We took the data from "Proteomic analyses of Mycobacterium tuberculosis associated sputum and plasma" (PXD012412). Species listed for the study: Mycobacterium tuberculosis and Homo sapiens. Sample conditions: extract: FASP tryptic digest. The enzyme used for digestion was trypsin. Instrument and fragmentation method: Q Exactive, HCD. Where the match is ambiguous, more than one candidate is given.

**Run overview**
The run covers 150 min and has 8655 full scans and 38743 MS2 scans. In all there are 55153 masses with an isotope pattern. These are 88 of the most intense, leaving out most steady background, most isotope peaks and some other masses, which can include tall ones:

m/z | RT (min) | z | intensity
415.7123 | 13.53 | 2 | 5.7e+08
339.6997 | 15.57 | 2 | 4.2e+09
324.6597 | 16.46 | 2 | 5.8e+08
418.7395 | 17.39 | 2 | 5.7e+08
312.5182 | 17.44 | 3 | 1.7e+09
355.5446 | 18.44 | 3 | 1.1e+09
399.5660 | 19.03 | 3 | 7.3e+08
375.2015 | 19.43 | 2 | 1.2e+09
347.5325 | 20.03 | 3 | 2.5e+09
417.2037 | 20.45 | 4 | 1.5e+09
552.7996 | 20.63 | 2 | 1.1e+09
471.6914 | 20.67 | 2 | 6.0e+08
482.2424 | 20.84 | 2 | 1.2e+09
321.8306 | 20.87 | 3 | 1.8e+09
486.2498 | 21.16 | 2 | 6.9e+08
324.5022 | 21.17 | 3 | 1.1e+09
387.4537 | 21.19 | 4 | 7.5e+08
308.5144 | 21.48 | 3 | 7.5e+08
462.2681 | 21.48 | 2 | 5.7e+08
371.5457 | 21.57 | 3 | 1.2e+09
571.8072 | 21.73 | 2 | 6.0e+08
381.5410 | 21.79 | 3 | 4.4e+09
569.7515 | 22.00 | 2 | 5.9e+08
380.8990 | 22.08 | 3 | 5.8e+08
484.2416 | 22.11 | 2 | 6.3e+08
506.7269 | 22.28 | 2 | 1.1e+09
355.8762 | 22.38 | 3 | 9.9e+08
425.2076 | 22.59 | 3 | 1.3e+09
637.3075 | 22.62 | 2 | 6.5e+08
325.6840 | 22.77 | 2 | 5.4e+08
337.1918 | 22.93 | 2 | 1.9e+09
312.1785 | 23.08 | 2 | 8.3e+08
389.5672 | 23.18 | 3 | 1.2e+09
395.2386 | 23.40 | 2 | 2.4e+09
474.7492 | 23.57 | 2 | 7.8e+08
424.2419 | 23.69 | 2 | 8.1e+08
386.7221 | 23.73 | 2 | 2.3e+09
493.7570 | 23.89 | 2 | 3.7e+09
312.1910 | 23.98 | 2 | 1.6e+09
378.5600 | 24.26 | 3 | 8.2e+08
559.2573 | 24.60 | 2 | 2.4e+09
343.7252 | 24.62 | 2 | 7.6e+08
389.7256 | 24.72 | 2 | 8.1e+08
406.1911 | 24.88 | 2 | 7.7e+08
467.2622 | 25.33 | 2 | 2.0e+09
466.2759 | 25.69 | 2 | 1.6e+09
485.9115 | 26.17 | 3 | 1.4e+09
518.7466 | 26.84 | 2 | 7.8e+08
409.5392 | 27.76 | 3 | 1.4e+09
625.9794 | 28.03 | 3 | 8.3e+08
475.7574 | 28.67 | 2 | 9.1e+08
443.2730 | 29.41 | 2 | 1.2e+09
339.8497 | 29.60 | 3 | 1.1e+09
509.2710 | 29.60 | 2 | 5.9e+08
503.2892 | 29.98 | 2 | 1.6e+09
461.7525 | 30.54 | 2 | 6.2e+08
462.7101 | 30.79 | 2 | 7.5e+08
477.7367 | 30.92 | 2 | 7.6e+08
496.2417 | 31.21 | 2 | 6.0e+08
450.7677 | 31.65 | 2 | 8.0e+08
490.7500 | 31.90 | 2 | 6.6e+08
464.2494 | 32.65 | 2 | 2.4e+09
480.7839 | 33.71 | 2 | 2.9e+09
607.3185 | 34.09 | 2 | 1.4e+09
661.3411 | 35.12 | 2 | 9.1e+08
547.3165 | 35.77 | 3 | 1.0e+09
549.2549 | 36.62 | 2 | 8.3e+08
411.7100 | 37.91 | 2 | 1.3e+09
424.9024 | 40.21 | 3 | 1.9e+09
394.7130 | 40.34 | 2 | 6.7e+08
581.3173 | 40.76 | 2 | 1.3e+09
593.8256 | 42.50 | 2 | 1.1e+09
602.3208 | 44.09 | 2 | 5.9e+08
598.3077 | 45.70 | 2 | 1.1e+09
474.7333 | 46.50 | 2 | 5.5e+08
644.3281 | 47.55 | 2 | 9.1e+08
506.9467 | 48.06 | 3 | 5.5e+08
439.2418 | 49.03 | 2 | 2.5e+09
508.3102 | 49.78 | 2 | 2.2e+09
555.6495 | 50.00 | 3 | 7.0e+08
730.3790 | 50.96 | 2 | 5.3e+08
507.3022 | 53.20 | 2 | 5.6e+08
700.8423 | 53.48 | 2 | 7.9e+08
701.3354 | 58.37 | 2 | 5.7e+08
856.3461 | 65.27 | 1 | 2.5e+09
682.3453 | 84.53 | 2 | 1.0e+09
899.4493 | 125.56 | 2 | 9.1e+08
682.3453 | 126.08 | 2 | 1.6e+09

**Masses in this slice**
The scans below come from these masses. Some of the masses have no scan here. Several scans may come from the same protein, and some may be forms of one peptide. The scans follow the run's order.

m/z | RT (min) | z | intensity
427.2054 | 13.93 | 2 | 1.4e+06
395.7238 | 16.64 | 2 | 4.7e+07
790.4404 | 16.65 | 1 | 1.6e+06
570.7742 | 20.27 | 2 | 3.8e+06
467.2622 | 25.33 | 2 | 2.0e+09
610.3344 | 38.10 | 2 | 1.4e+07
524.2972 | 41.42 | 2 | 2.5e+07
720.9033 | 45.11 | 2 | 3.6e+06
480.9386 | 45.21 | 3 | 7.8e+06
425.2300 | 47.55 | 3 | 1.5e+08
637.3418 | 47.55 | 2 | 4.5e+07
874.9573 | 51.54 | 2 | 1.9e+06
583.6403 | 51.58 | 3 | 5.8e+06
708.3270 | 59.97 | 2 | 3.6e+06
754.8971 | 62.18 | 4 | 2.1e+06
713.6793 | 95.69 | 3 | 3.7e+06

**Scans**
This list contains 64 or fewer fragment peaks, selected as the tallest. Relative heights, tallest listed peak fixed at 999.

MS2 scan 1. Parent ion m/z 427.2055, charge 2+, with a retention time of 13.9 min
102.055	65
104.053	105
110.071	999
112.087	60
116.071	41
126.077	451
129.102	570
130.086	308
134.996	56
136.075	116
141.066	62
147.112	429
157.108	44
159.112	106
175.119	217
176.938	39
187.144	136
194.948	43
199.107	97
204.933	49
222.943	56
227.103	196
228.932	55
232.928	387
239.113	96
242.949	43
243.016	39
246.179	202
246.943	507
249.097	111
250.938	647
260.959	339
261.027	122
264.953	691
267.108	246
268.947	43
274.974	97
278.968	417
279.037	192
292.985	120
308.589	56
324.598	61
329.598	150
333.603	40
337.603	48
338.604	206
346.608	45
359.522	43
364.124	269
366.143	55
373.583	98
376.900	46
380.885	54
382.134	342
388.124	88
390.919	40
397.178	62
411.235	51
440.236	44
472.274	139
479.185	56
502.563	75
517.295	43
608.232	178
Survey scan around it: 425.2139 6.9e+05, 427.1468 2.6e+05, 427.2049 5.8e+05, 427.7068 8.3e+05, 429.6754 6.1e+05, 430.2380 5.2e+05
Explained peaks:
110.071 Imm-H
129.102 y_1-H2O
147.112 y_1
382.134 b_3
130.086 y_1-NH3
364.124 b_3-H2O
267.108 b_2
246.179 y_2
608.232 b_5
472.274 y_4
249.097 b_2-H2O
239.113 a_2
102.055 Imm-E
479.185 b_4
Interpretation: HEDPEVK
Reliability: very likely
From: Immunoglobulin gamma-1 heavy chain (P0DOX5) (or a close relative)

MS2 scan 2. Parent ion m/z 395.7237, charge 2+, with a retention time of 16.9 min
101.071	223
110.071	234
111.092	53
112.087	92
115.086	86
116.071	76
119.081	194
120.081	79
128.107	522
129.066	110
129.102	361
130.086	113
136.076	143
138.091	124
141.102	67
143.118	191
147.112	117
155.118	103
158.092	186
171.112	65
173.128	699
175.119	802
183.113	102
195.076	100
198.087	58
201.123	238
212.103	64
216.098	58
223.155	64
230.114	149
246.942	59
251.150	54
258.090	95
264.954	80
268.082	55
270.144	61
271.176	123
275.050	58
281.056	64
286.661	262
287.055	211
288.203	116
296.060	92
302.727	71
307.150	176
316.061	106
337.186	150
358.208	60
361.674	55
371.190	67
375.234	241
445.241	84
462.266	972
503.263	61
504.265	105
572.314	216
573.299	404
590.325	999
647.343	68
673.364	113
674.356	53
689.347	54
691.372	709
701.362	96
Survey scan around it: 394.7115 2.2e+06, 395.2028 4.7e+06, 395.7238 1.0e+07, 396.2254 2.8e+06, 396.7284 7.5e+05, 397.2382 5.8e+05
Explained peaks:
590.325 y_5
462.266 y_4
175.119 y_1
691.372 y_6
173.128 a_2
573.299 y_5-NH3
286.661 y_5-H2O²⁺
375.234 y_3
201.123 b_2
101.071 Imm-Q
572.314 y_5-H2O
158.092 y_1-NH3
337.186 y_6-H2O²⁺
230.114 int(TQ)
271.176 y_2-NH3
288.203 y_2
673.364 y_6-H2O
183.113 b_2-H2O
112.087 Imm-R-NH3
445.241 y_4-NH3
212.103 int(TQ-H2O)
358.208 y_3-NH3
216.098 int(QS)
198.087 int(QS-H2O)
Interpretation: VTQSSIR
Reliability: near certain
From: BPI fold-containing family B member 2 (BPIFB2, Q8N4F0)

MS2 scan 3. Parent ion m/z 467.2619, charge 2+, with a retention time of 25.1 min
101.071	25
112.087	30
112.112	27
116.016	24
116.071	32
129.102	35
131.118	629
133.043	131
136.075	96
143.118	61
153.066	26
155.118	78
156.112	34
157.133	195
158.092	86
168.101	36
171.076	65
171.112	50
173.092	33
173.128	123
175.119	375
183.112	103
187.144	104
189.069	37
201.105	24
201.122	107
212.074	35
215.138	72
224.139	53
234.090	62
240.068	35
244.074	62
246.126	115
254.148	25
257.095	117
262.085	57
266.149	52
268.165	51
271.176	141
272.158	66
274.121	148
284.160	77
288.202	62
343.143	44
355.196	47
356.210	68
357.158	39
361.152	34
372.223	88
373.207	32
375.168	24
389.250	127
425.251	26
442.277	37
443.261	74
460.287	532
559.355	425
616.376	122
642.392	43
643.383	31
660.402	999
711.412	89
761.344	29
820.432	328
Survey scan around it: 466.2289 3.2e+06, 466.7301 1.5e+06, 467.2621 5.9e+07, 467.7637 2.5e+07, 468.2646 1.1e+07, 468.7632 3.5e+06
Explained peaks:
660.402 y_6
460.287 y_4
559.355 y_5
175.119 y_1
820.432 y_7
274.121 b_2
271.176 y_2-NH3
133.043 Imm-C(cam)
389.250 y_3
173.128 int(TV-CO)
246.126 a_2
201.122 int(TV)
187.144 int(TL-CO)
183.112 int(TV-H2O)
372.223 y_3-NH3
158.092 y_1-NH3
443.261 y_4-NH3
215.138 int(TL)
272.158 int(TVA)
244.074 int(C(cam)T-H2O)
288.202 y_2
234.090 int(C(cam)T-CO)
143.118 int(VA-CO)
262.085 int(C(cam)T)
171.112 int(VA)
343.143 int(C(cam)TV-H2O)
642.392 y_6-H2O
357.158 b_3-H2O
442.277 y_4-H2O
361.152 int(C(cam)TV)
173.092 int(AT)
373.207 int(TVAT)
112.087 Imm-R-NH3
254.148 int(TVA-H2O)
375.168 b_3
Interpretation: LC(cam)TVATLR
Reliability: near certain
From: Albumin (ALB, P02768)

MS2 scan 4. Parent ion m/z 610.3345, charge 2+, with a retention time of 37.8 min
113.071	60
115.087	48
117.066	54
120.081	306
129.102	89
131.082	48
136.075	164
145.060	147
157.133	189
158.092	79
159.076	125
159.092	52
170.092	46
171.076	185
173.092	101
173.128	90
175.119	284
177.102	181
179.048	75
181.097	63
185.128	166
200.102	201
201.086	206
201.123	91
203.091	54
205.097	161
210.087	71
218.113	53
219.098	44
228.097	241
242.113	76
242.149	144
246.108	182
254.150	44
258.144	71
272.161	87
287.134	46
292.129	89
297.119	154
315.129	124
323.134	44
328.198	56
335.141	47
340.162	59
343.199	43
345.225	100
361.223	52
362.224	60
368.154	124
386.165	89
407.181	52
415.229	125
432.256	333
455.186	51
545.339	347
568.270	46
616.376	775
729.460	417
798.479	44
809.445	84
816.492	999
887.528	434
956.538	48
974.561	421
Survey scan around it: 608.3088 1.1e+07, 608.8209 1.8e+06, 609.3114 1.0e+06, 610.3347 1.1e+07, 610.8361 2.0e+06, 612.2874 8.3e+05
Explained peaks:
816.492 y_8
616.376 y_6
887.528 y_9
974.561 y_10
729.460 y_7
545.339 y_5
432.256 y_4
175.119 y_1
228.097 b_3-H2O
157.133 int(LA-CO)
246.108 b_3
185.128 int(LA)
145.060 b_2
159.076 int(GT)
415.229 y_4-NH3
315.129 b_4-H2O
345.225 y_3
201.123 int(SL)
173.128 int(SL-CO)
386.165 b_5-H2O
272.161 int(ASL)
158.092 y_1-NH3
258.144 int(ISG)
328.198 y_3-NH3
117.066 a_2
218.113 a_3
131.082 int(GT-CO)
798.479 y_8-H2O
254.150 int(ASL-H2O)
343.199 int(ASLA)
Interpretation: SGTSASLAISGLR
Reliability: near certain
From: Immunoglobulin lambda variable 1-47 (IGLV1-47, P01700)

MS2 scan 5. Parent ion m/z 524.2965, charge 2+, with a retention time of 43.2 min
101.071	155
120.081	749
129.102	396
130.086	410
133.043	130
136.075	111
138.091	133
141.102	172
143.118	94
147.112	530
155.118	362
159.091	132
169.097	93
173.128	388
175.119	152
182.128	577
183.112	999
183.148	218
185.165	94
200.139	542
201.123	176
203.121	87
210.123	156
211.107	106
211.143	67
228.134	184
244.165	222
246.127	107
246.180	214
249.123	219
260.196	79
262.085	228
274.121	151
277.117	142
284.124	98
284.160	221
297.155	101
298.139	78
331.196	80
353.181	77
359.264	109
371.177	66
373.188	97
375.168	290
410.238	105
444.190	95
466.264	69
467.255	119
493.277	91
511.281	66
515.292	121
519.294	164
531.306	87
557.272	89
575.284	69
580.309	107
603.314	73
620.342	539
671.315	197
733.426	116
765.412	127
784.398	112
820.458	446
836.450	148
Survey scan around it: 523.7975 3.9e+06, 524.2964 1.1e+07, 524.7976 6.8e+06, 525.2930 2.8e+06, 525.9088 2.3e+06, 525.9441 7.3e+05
Explained peaks:
200.139 a_2
620.342 y_5
147.112 y_1
820.458 y_7
130.086 y_1-NH3
129.102 y_1-H2O
375.168 int(LTC(cam))
246.180 y_2
671.315 b_6-H2O
228.134 b_2
519.294 y_4
210.123 b_2-H2O
101.071 a_1
133.043 Imm-C(cam)
515.292 precursor-H2O²⁺
733.426 y_6
784.398 b_7-H2O
359.264 y_3
211.107 b_2-NH3
410.238 b_4-H2O
297.155 b_3-H2O
373.188 int(C(cam)LV)
298.139 b_3-NH3
603.314 y_5-NH3
511.281 b_5-H2O
Interpretation: QVSLTC(cam)LVK
Reliability: near certain
From: Immunoglobulin gamma-1 heavy chain (P0DOX5) (or a close relative)

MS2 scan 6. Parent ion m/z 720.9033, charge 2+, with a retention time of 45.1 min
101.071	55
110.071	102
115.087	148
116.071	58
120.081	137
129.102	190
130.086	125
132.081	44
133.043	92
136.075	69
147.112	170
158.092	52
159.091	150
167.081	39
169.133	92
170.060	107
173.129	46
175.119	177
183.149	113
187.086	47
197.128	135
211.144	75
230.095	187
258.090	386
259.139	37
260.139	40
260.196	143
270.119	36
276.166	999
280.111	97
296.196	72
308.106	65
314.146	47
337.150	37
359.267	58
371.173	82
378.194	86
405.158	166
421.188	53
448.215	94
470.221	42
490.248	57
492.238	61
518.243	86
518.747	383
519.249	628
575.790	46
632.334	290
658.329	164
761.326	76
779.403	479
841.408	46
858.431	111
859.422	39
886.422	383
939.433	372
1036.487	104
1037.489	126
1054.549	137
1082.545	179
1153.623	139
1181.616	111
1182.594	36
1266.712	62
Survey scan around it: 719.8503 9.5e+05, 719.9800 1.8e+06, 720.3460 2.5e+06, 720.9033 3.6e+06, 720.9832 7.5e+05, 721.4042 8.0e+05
Explained peaks:
886.422 b_7
129.102 y_1-H2O
1082.545 b_9
147.112 y_1
658.329 b_5
260.196 y_2
1153.623 a_10
1054.549 a_9
120.081 Imm-F
130.086 y_1-NH3
1181.616 b_10
858.431 a_7
378.194 b_6²⁺
492.238 b_8²⁺
359.267 y_3
101.071 Imm-Q
Interpretation: RQFPEPMPVVLK
Reliability: near certain
From: BPI fold-containing family B member 2 (BPIFB2, Q8N4F0)

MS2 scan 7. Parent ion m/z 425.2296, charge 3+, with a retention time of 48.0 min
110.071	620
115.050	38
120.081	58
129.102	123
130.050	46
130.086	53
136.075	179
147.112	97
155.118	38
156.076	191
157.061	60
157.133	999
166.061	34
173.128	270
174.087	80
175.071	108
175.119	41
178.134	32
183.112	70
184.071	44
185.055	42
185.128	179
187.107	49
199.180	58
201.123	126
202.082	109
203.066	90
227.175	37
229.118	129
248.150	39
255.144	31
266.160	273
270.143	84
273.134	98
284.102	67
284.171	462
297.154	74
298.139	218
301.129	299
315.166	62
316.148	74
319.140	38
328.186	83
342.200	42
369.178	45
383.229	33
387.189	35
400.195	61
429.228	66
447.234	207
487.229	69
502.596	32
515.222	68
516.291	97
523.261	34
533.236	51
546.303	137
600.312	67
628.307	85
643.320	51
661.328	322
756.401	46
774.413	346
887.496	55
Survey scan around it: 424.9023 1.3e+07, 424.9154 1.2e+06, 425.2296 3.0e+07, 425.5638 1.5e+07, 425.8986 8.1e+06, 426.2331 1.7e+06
Explained peaks:
774.413 y_7
447.234 y_4
546.303 y_5
229.118 b_2
201.123 a_2
429.228 y_4-H2O
887.496 y_8
756.401 y_7-H2O
369.178 b_4-H2O
175.119 y_1
387.189 b_4
Interpretation: EVASLDLVSQGR
Reliability: very likely
From: Conserved protein (Rv3079c, I6XG43, Mycobacterium tuberculosis)

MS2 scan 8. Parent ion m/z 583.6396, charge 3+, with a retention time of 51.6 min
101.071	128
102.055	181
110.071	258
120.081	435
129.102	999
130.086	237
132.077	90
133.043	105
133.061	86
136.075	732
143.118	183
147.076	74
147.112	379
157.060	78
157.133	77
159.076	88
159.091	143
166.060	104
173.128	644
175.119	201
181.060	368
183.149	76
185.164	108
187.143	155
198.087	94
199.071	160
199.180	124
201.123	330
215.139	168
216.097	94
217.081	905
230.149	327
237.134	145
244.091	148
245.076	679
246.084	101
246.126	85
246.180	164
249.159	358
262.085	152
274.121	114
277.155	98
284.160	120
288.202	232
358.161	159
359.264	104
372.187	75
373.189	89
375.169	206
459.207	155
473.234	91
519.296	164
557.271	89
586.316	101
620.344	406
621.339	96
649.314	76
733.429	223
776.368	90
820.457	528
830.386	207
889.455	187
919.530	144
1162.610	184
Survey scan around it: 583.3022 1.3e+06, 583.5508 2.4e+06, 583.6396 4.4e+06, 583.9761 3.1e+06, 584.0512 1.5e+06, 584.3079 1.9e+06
Relative to scan 5, the neutral mass is about 701.32 Da heavier. Recurring here: scan 5's y_1, y_2, y_3, y_4, y_5, y_6 and y_7.
Explained peaks:
129.102 y_1-H2O
217.081 a_2
245.076 b_2
820.457 y_7
620.344 y_5
147.112 y_1
130.086 y_1-NH3
733.429 y_6
830.386 b_7
375.169 int(LTC(cam))
1162.610 y_10
102.055 Imm-E
246.180 y_2
519.296 y_4
358.161 b_3
459.207 b_4
919.530 y_8
101.071 Imm-Q
133.043 Imm-C(cam)
359.264 y_3
473.234 int(TKN(deam)Q)
373.189 int(C(cam)LV)
372.187 int(KN(deam)Q)
Interpretation: DELTKN(deam)QVSLTC(cam)LVK
Reliability: very likely
Could also be: DELTKNQ(deam)VSLTC(cam)LVK, long shot
The peaks do not settle the modification site.
From: Immunoglobulin gamma-1 heavy chain (P0DOX5) (or a close relative)

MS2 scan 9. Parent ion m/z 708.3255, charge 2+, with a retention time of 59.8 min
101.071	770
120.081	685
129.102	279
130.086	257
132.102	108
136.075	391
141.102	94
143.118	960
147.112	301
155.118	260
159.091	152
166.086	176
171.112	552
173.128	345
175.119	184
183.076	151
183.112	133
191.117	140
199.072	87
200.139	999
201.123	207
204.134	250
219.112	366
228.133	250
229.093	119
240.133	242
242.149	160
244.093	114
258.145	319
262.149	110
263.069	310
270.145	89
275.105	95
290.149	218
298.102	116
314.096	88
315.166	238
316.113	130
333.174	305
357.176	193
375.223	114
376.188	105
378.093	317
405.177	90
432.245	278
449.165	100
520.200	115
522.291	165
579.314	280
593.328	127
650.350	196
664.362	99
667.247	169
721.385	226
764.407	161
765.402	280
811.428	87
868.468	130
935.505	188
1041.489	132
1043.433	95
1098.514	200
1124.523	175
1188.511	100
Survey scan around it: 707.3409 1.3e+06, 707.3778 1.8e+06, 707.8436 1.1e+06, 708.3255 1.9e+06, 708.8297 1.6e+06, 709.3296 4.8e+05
Explained peaks:
143.118 a_2
120.081 Imm-F
171.112 b_2
378.093 int(M(ox)DD)
333.174 y_2
147.112 y_1
579.314 y_4
129.102 y_1-H2O
432.245 y_3
130.086 y_1-NH3
315.166 y_2-H2O
721.385 y_6
290.149 a_3
1098.514 y_9
650.350 y_5
449.165 int(DDFA)
405.177 int(DFAA)
Interpretation: AVM(ox)DDFAAFVE(cam)K
Reliability: toss-up
Could also be: (cam)-AVM(ox)DDFAAFVEK, long shot
The peaks do not settle the modification site.
From: Albumin (ALB, P02768), if the peptide is right

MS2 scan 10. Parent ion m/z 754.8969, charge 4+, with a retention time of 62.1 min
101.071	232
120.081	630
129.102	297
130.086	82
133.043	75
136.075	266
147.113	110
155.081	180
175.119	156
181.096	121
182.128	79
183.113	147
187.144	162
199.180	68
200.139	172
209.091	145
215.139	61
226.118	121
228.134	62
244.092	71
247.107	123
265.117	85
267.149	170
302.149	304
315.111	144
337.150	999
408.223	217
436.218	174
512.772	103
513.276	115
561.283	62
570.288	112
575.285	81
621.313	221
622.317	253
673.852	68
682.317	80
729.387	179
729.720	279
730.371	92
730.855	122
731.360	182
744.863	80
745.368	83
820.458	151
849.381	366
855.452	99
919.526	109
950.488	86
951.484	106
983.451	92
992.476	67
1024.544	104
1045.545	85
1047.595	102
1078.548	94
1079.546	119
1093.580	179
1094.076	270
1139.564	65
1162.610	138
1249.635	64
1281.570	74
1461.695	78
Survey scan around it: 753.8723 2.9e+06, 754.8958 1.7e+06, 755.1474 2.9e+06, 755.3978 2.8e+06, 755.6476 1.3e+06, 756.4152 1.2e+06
Against scan 8, this peptide measures about 1267.66 Da heavier. The peaks in common include that scan's y_1, y_7, y_8 and y_10.
Explained peaks:
337.150 b_3-H2O
129.102 y_1-H2O
729.720 y_19³⁺ isotope
1094.076 y_19²⁺ isotope
136.075 Imm-Y
101.071 Imm-Q
1093.580 y_19²⁺
729.387 y_19³⁺
436.218 b_4-H2O
820.458 y_7
209.091 b_2-H2O
1162.610 y_10
147.113 y_1
919.526 y_8
1047.595 y_9
130.086 y_1-NH3
682.317 int(PPSRDE)
133.043 Imm-C(cam)
1249.635 b_22²⁺
Interpretation: EPQVYTLPPSRDELTKN(deam)QVSLTC(cam)LVK
Reliability: very likely
From: Immunoglobulin gamma-1 heavy chain (P0DOX5) (or a close relative)

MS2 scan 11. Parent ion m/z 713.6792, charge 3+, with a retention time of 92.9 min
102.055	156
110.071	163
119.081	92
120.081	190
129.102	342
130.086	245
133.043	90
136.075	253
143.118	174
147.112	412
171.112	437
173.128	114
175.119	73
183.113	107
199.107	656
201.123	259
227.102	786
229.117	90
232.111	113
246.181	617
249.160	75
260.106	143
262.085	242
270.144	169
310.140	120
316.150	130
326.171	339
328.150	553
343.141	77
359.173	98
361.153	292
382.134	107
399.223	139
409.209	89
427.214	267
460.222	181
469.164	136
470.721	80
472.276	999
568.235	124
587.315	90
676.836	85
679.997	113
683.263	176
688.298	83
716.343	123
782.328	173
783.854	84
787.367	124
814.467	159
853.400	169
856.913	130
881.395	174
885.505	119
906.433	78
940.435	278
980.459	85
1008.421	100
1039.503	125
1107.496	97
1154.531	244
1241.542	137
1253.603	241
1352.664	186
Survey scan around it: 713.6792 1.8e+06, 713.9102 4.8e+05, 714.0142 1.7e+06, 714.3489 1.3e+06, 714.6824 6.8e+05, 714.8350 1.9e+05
Against scan 1, this peptide measures about 1285.62 Da heavier. The peaks in common include scan 1's y_1, y_2 and y_4.
Explained peaks:
472.276 y_4
227.102 int(PE)
199.107 b_2
246.181 y_2
328.150 b_3
171.112 a_2
147.112 y_1
129.102 y_1-H2O
326.171 int(PEV)
361.153 int(VTC(cam))
940.435 y_8
427.214 b_4
201.123 int(VT)
130.086 y_1-NH3
1154.531 y_10
262.085 int(TC(cam))
1253.603 y_11
1352.664 y_12
460.222 int(VTC(cam)V)
853.400 y_7
110.071 Imm-H
102.055 Imm-E
260.106 int(C(cam)V)
399.223 a_4
469.164 int(SHED)
856.913 y_15²⁺
1039.503 y_9
787.367 b_7
716.343 y_6
310.140 b_3-H2O
173.128 int(VT-CO)
232.111 int(C(cam)V-CO)
679.997 y_18³⁺
183.113 int(VT-H2O)
382.134 int(HED)
359.173 int(C(cam)VV)
133.043 Imm-C(cam)
229.117 int(EV)
409.209 b_4-H2O
676.836 y_12²⁺
688.298 b_6
470.721 y_8²⁺
343.141 int(VTC(cam)-H2O)
Interpretation: TPEVTC(cam)VVVDVSHEDPEVK
Reliability: near certain
From: Immunoglobulin gamma-1 heavy chain (P0DOX5) (or a close relative)

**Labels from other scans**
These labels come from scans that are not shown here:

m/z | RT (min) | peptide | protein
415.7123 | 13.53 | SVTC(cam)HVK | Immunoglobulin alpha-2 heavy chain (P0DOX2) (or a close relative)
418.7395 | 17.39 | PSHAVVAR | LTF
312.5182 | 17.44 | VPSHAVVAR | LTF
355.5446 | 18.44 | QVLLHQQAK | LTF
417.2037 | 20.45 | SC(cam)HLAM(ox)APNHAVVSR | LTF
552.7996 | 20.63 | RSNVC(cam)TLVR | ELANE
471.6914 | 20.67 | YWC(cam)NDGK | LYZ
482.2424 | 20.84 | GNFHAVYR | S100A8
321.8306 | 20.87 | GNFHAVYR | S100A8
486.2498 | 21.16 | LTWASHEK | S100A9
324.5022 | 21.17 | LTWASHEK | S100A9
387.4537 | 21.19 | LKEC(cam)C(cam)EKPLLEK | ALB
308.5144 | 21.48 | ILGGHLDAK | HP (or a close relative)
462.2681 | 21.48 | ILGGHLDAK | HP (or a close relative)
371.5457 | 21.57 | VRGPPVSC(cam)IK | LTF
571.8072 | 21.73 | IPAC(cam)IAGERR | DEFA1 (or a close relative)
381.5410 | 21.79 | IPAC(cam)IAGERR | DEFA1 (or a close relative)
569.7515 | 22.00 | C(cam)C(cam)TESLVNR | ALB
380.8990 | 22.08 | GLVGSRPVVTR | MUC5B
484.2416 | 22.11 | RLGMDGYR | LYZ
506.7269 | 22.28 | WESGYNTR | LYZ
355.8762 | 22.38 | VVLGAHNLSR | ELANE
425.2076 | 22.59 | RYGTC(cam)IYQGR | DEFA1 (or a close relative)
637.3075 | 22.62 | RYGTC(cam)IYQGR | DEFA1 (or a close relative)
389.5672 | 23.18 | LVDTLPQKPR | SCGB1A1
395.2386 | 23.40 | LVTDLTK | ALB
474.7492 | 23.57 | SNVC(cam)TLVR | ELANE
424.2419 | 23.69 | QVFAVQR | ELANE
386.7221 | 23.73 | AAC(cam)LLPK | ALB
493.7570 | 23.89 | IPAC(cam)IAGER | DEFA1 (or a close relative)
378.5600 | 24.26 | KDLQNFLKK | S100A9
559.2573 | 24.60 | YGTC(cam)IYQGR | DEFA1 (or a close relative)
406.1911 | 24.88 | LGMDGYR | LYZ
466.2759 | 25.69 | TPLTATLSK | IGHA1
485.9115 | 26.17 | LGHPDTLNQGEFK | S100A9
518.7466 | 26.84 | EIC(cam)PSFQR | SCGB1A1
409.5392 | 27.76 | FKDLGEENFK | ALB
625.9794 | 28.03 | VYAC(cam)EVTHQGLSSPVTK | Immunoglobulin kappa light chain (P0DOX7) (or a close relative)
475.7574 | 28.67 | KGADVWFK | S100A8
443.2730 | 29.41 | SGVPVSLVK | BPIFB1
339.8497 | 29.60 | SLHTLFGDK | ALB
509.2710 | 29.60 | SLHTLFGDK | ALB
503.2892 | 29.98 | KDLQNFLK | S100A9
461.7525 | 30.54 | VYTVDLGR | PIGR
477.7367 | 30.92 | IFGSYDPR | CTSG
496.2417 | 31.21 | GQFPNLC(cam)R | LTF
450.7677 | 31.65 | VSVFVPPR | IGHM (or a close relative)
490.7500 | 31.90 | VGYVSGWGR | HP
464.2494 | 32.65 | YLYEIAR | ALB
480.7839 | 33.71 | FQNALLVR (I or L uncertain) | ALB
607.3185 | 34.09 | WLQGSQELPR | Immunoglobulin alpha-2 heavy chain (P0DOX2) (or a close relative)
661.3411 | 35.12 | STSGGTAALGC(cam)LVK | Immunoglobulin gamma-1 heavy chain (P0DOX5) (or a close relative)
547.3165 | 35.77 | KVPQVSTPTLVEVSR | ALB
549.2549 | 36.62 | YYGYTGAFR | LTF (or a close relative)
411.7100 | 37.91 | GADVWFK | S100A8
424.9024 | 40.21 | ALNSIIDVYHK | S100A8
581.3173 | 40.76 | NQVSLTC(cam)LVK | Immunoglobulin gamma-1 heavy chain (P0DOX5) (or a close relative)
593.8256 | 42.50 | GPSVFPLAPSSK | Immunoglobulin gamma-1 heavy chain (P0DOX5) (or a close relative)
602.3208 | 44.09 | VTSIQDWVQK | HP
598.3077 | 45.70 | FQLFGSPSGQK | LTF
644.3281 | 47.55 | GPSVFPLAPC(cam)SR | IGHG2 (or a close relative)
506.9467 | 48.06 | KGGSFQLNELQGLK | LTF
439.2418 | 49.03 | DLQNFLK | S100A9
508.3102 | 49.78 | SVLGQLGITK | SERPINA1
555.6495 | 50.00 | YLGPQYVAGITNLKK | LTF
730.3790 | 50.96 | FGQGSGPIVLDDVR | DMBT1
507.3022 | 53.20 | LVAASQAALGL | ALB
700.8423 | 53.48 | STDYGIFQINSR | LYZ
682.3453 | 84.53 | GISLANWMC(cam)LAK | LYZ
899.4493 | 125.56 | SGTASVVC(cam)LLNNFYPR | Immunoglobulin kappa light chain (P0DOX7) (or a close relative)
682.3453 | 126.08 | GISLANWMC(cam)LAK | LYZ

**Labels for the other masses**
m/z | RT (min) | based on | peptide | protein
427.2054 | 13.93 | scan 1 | HEDPEVK | Immunoglobulin gamma-1 heavy chain (P0DOX5) (or a close relative)
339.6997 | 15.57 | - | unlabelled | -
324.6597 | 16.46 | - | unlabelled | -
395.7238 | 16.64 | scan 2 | VTQSSIR | BPIFB2
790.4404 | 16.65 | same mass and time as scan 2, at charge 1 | VTQSSIR | BPIFB2
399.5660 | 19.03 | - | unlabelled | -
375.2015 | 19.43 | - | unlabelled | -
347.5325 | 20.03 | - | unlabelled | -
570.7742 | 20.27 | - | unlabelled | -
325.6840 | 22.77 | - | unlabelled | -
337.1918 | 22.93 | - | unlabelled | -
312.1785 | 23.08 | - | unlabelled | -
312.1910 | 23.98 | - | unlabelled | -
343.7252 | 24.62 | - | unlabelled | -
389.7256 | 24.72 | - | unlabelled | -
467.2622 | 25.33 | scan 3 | LC(cam)TVATLR | ALB
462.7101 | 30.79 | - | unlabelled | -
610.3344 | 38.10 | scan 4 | SGTSASLAISGLR | IGLV1-47
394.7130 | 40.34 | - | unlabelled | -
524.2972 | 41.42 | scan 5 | QVSLTC(cam)LVK | Immunoglobulin gamma-1 heavy chain (P0DOX5) (or a close relative)
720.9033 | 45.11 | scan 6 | RQFPEPMPVVLK | BPIFB2
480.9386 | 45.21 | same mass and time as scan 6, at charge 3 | RQFPEPMPVVLK | BPIFB2
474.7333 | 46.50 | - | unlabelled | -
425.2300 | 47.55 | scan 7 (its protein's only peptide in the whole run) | EVASLDLVSQGR | Conserved protein (I6XG43) (rests on one peptide)
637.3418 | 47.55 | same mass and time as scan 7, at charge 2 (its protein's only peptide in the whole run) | EVASLDLVSQGR | Conserved protein (I6XG43) (rests on one peptide)
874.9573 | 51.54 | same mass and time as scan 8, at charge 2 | DELTKN(deam)QVSLTC(cam)LVK (site uncertain) | Immunoglobulin gamma-1 heavy chain (P0DOX5) (or a close relative)
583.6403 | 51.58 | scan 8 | DELTKN(deam)QVSLTC(cam)LVK (site uncertain) | Immunoglobulin gamma-1 heavy chain (P0DOX5) (or a close relative)
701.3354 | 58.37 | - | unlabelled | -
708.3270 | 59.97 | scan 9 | AVM(ox)DDFAAFVE(cam)K (uncertain) | ALB, if the peptide is right
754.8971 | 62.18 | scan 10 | EPQVYTLPPSRDELTKN(deam)QVSLTC(cam)LVK | Immunoglobulin gamma-1 heavy chain (P0DOX5) (or a close relative)
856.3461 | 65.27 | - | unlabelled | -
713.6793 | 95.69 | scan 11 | TPEVTC(cam)VVVDVSHEDPEVK | Immunoglobulin gamma-1 heavy chain (P0DOX5) (or a close relative)

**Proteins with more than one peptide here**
- Scans 1, 5, 8, 10 and 11: 5 peptides of Immunoglobulin gamma-1 heavy chain (P0DOX5). These scans cover residues 258-276 and 347-372 of its 449 residues. Each could also come from a close relative.
- Scans 2 and 6: 2 peptides of BPI fold-containing family B member 2 (BPIFB2, Q8N4F0). These scans cover residues 122-128 and 306-317 of its 458 residues.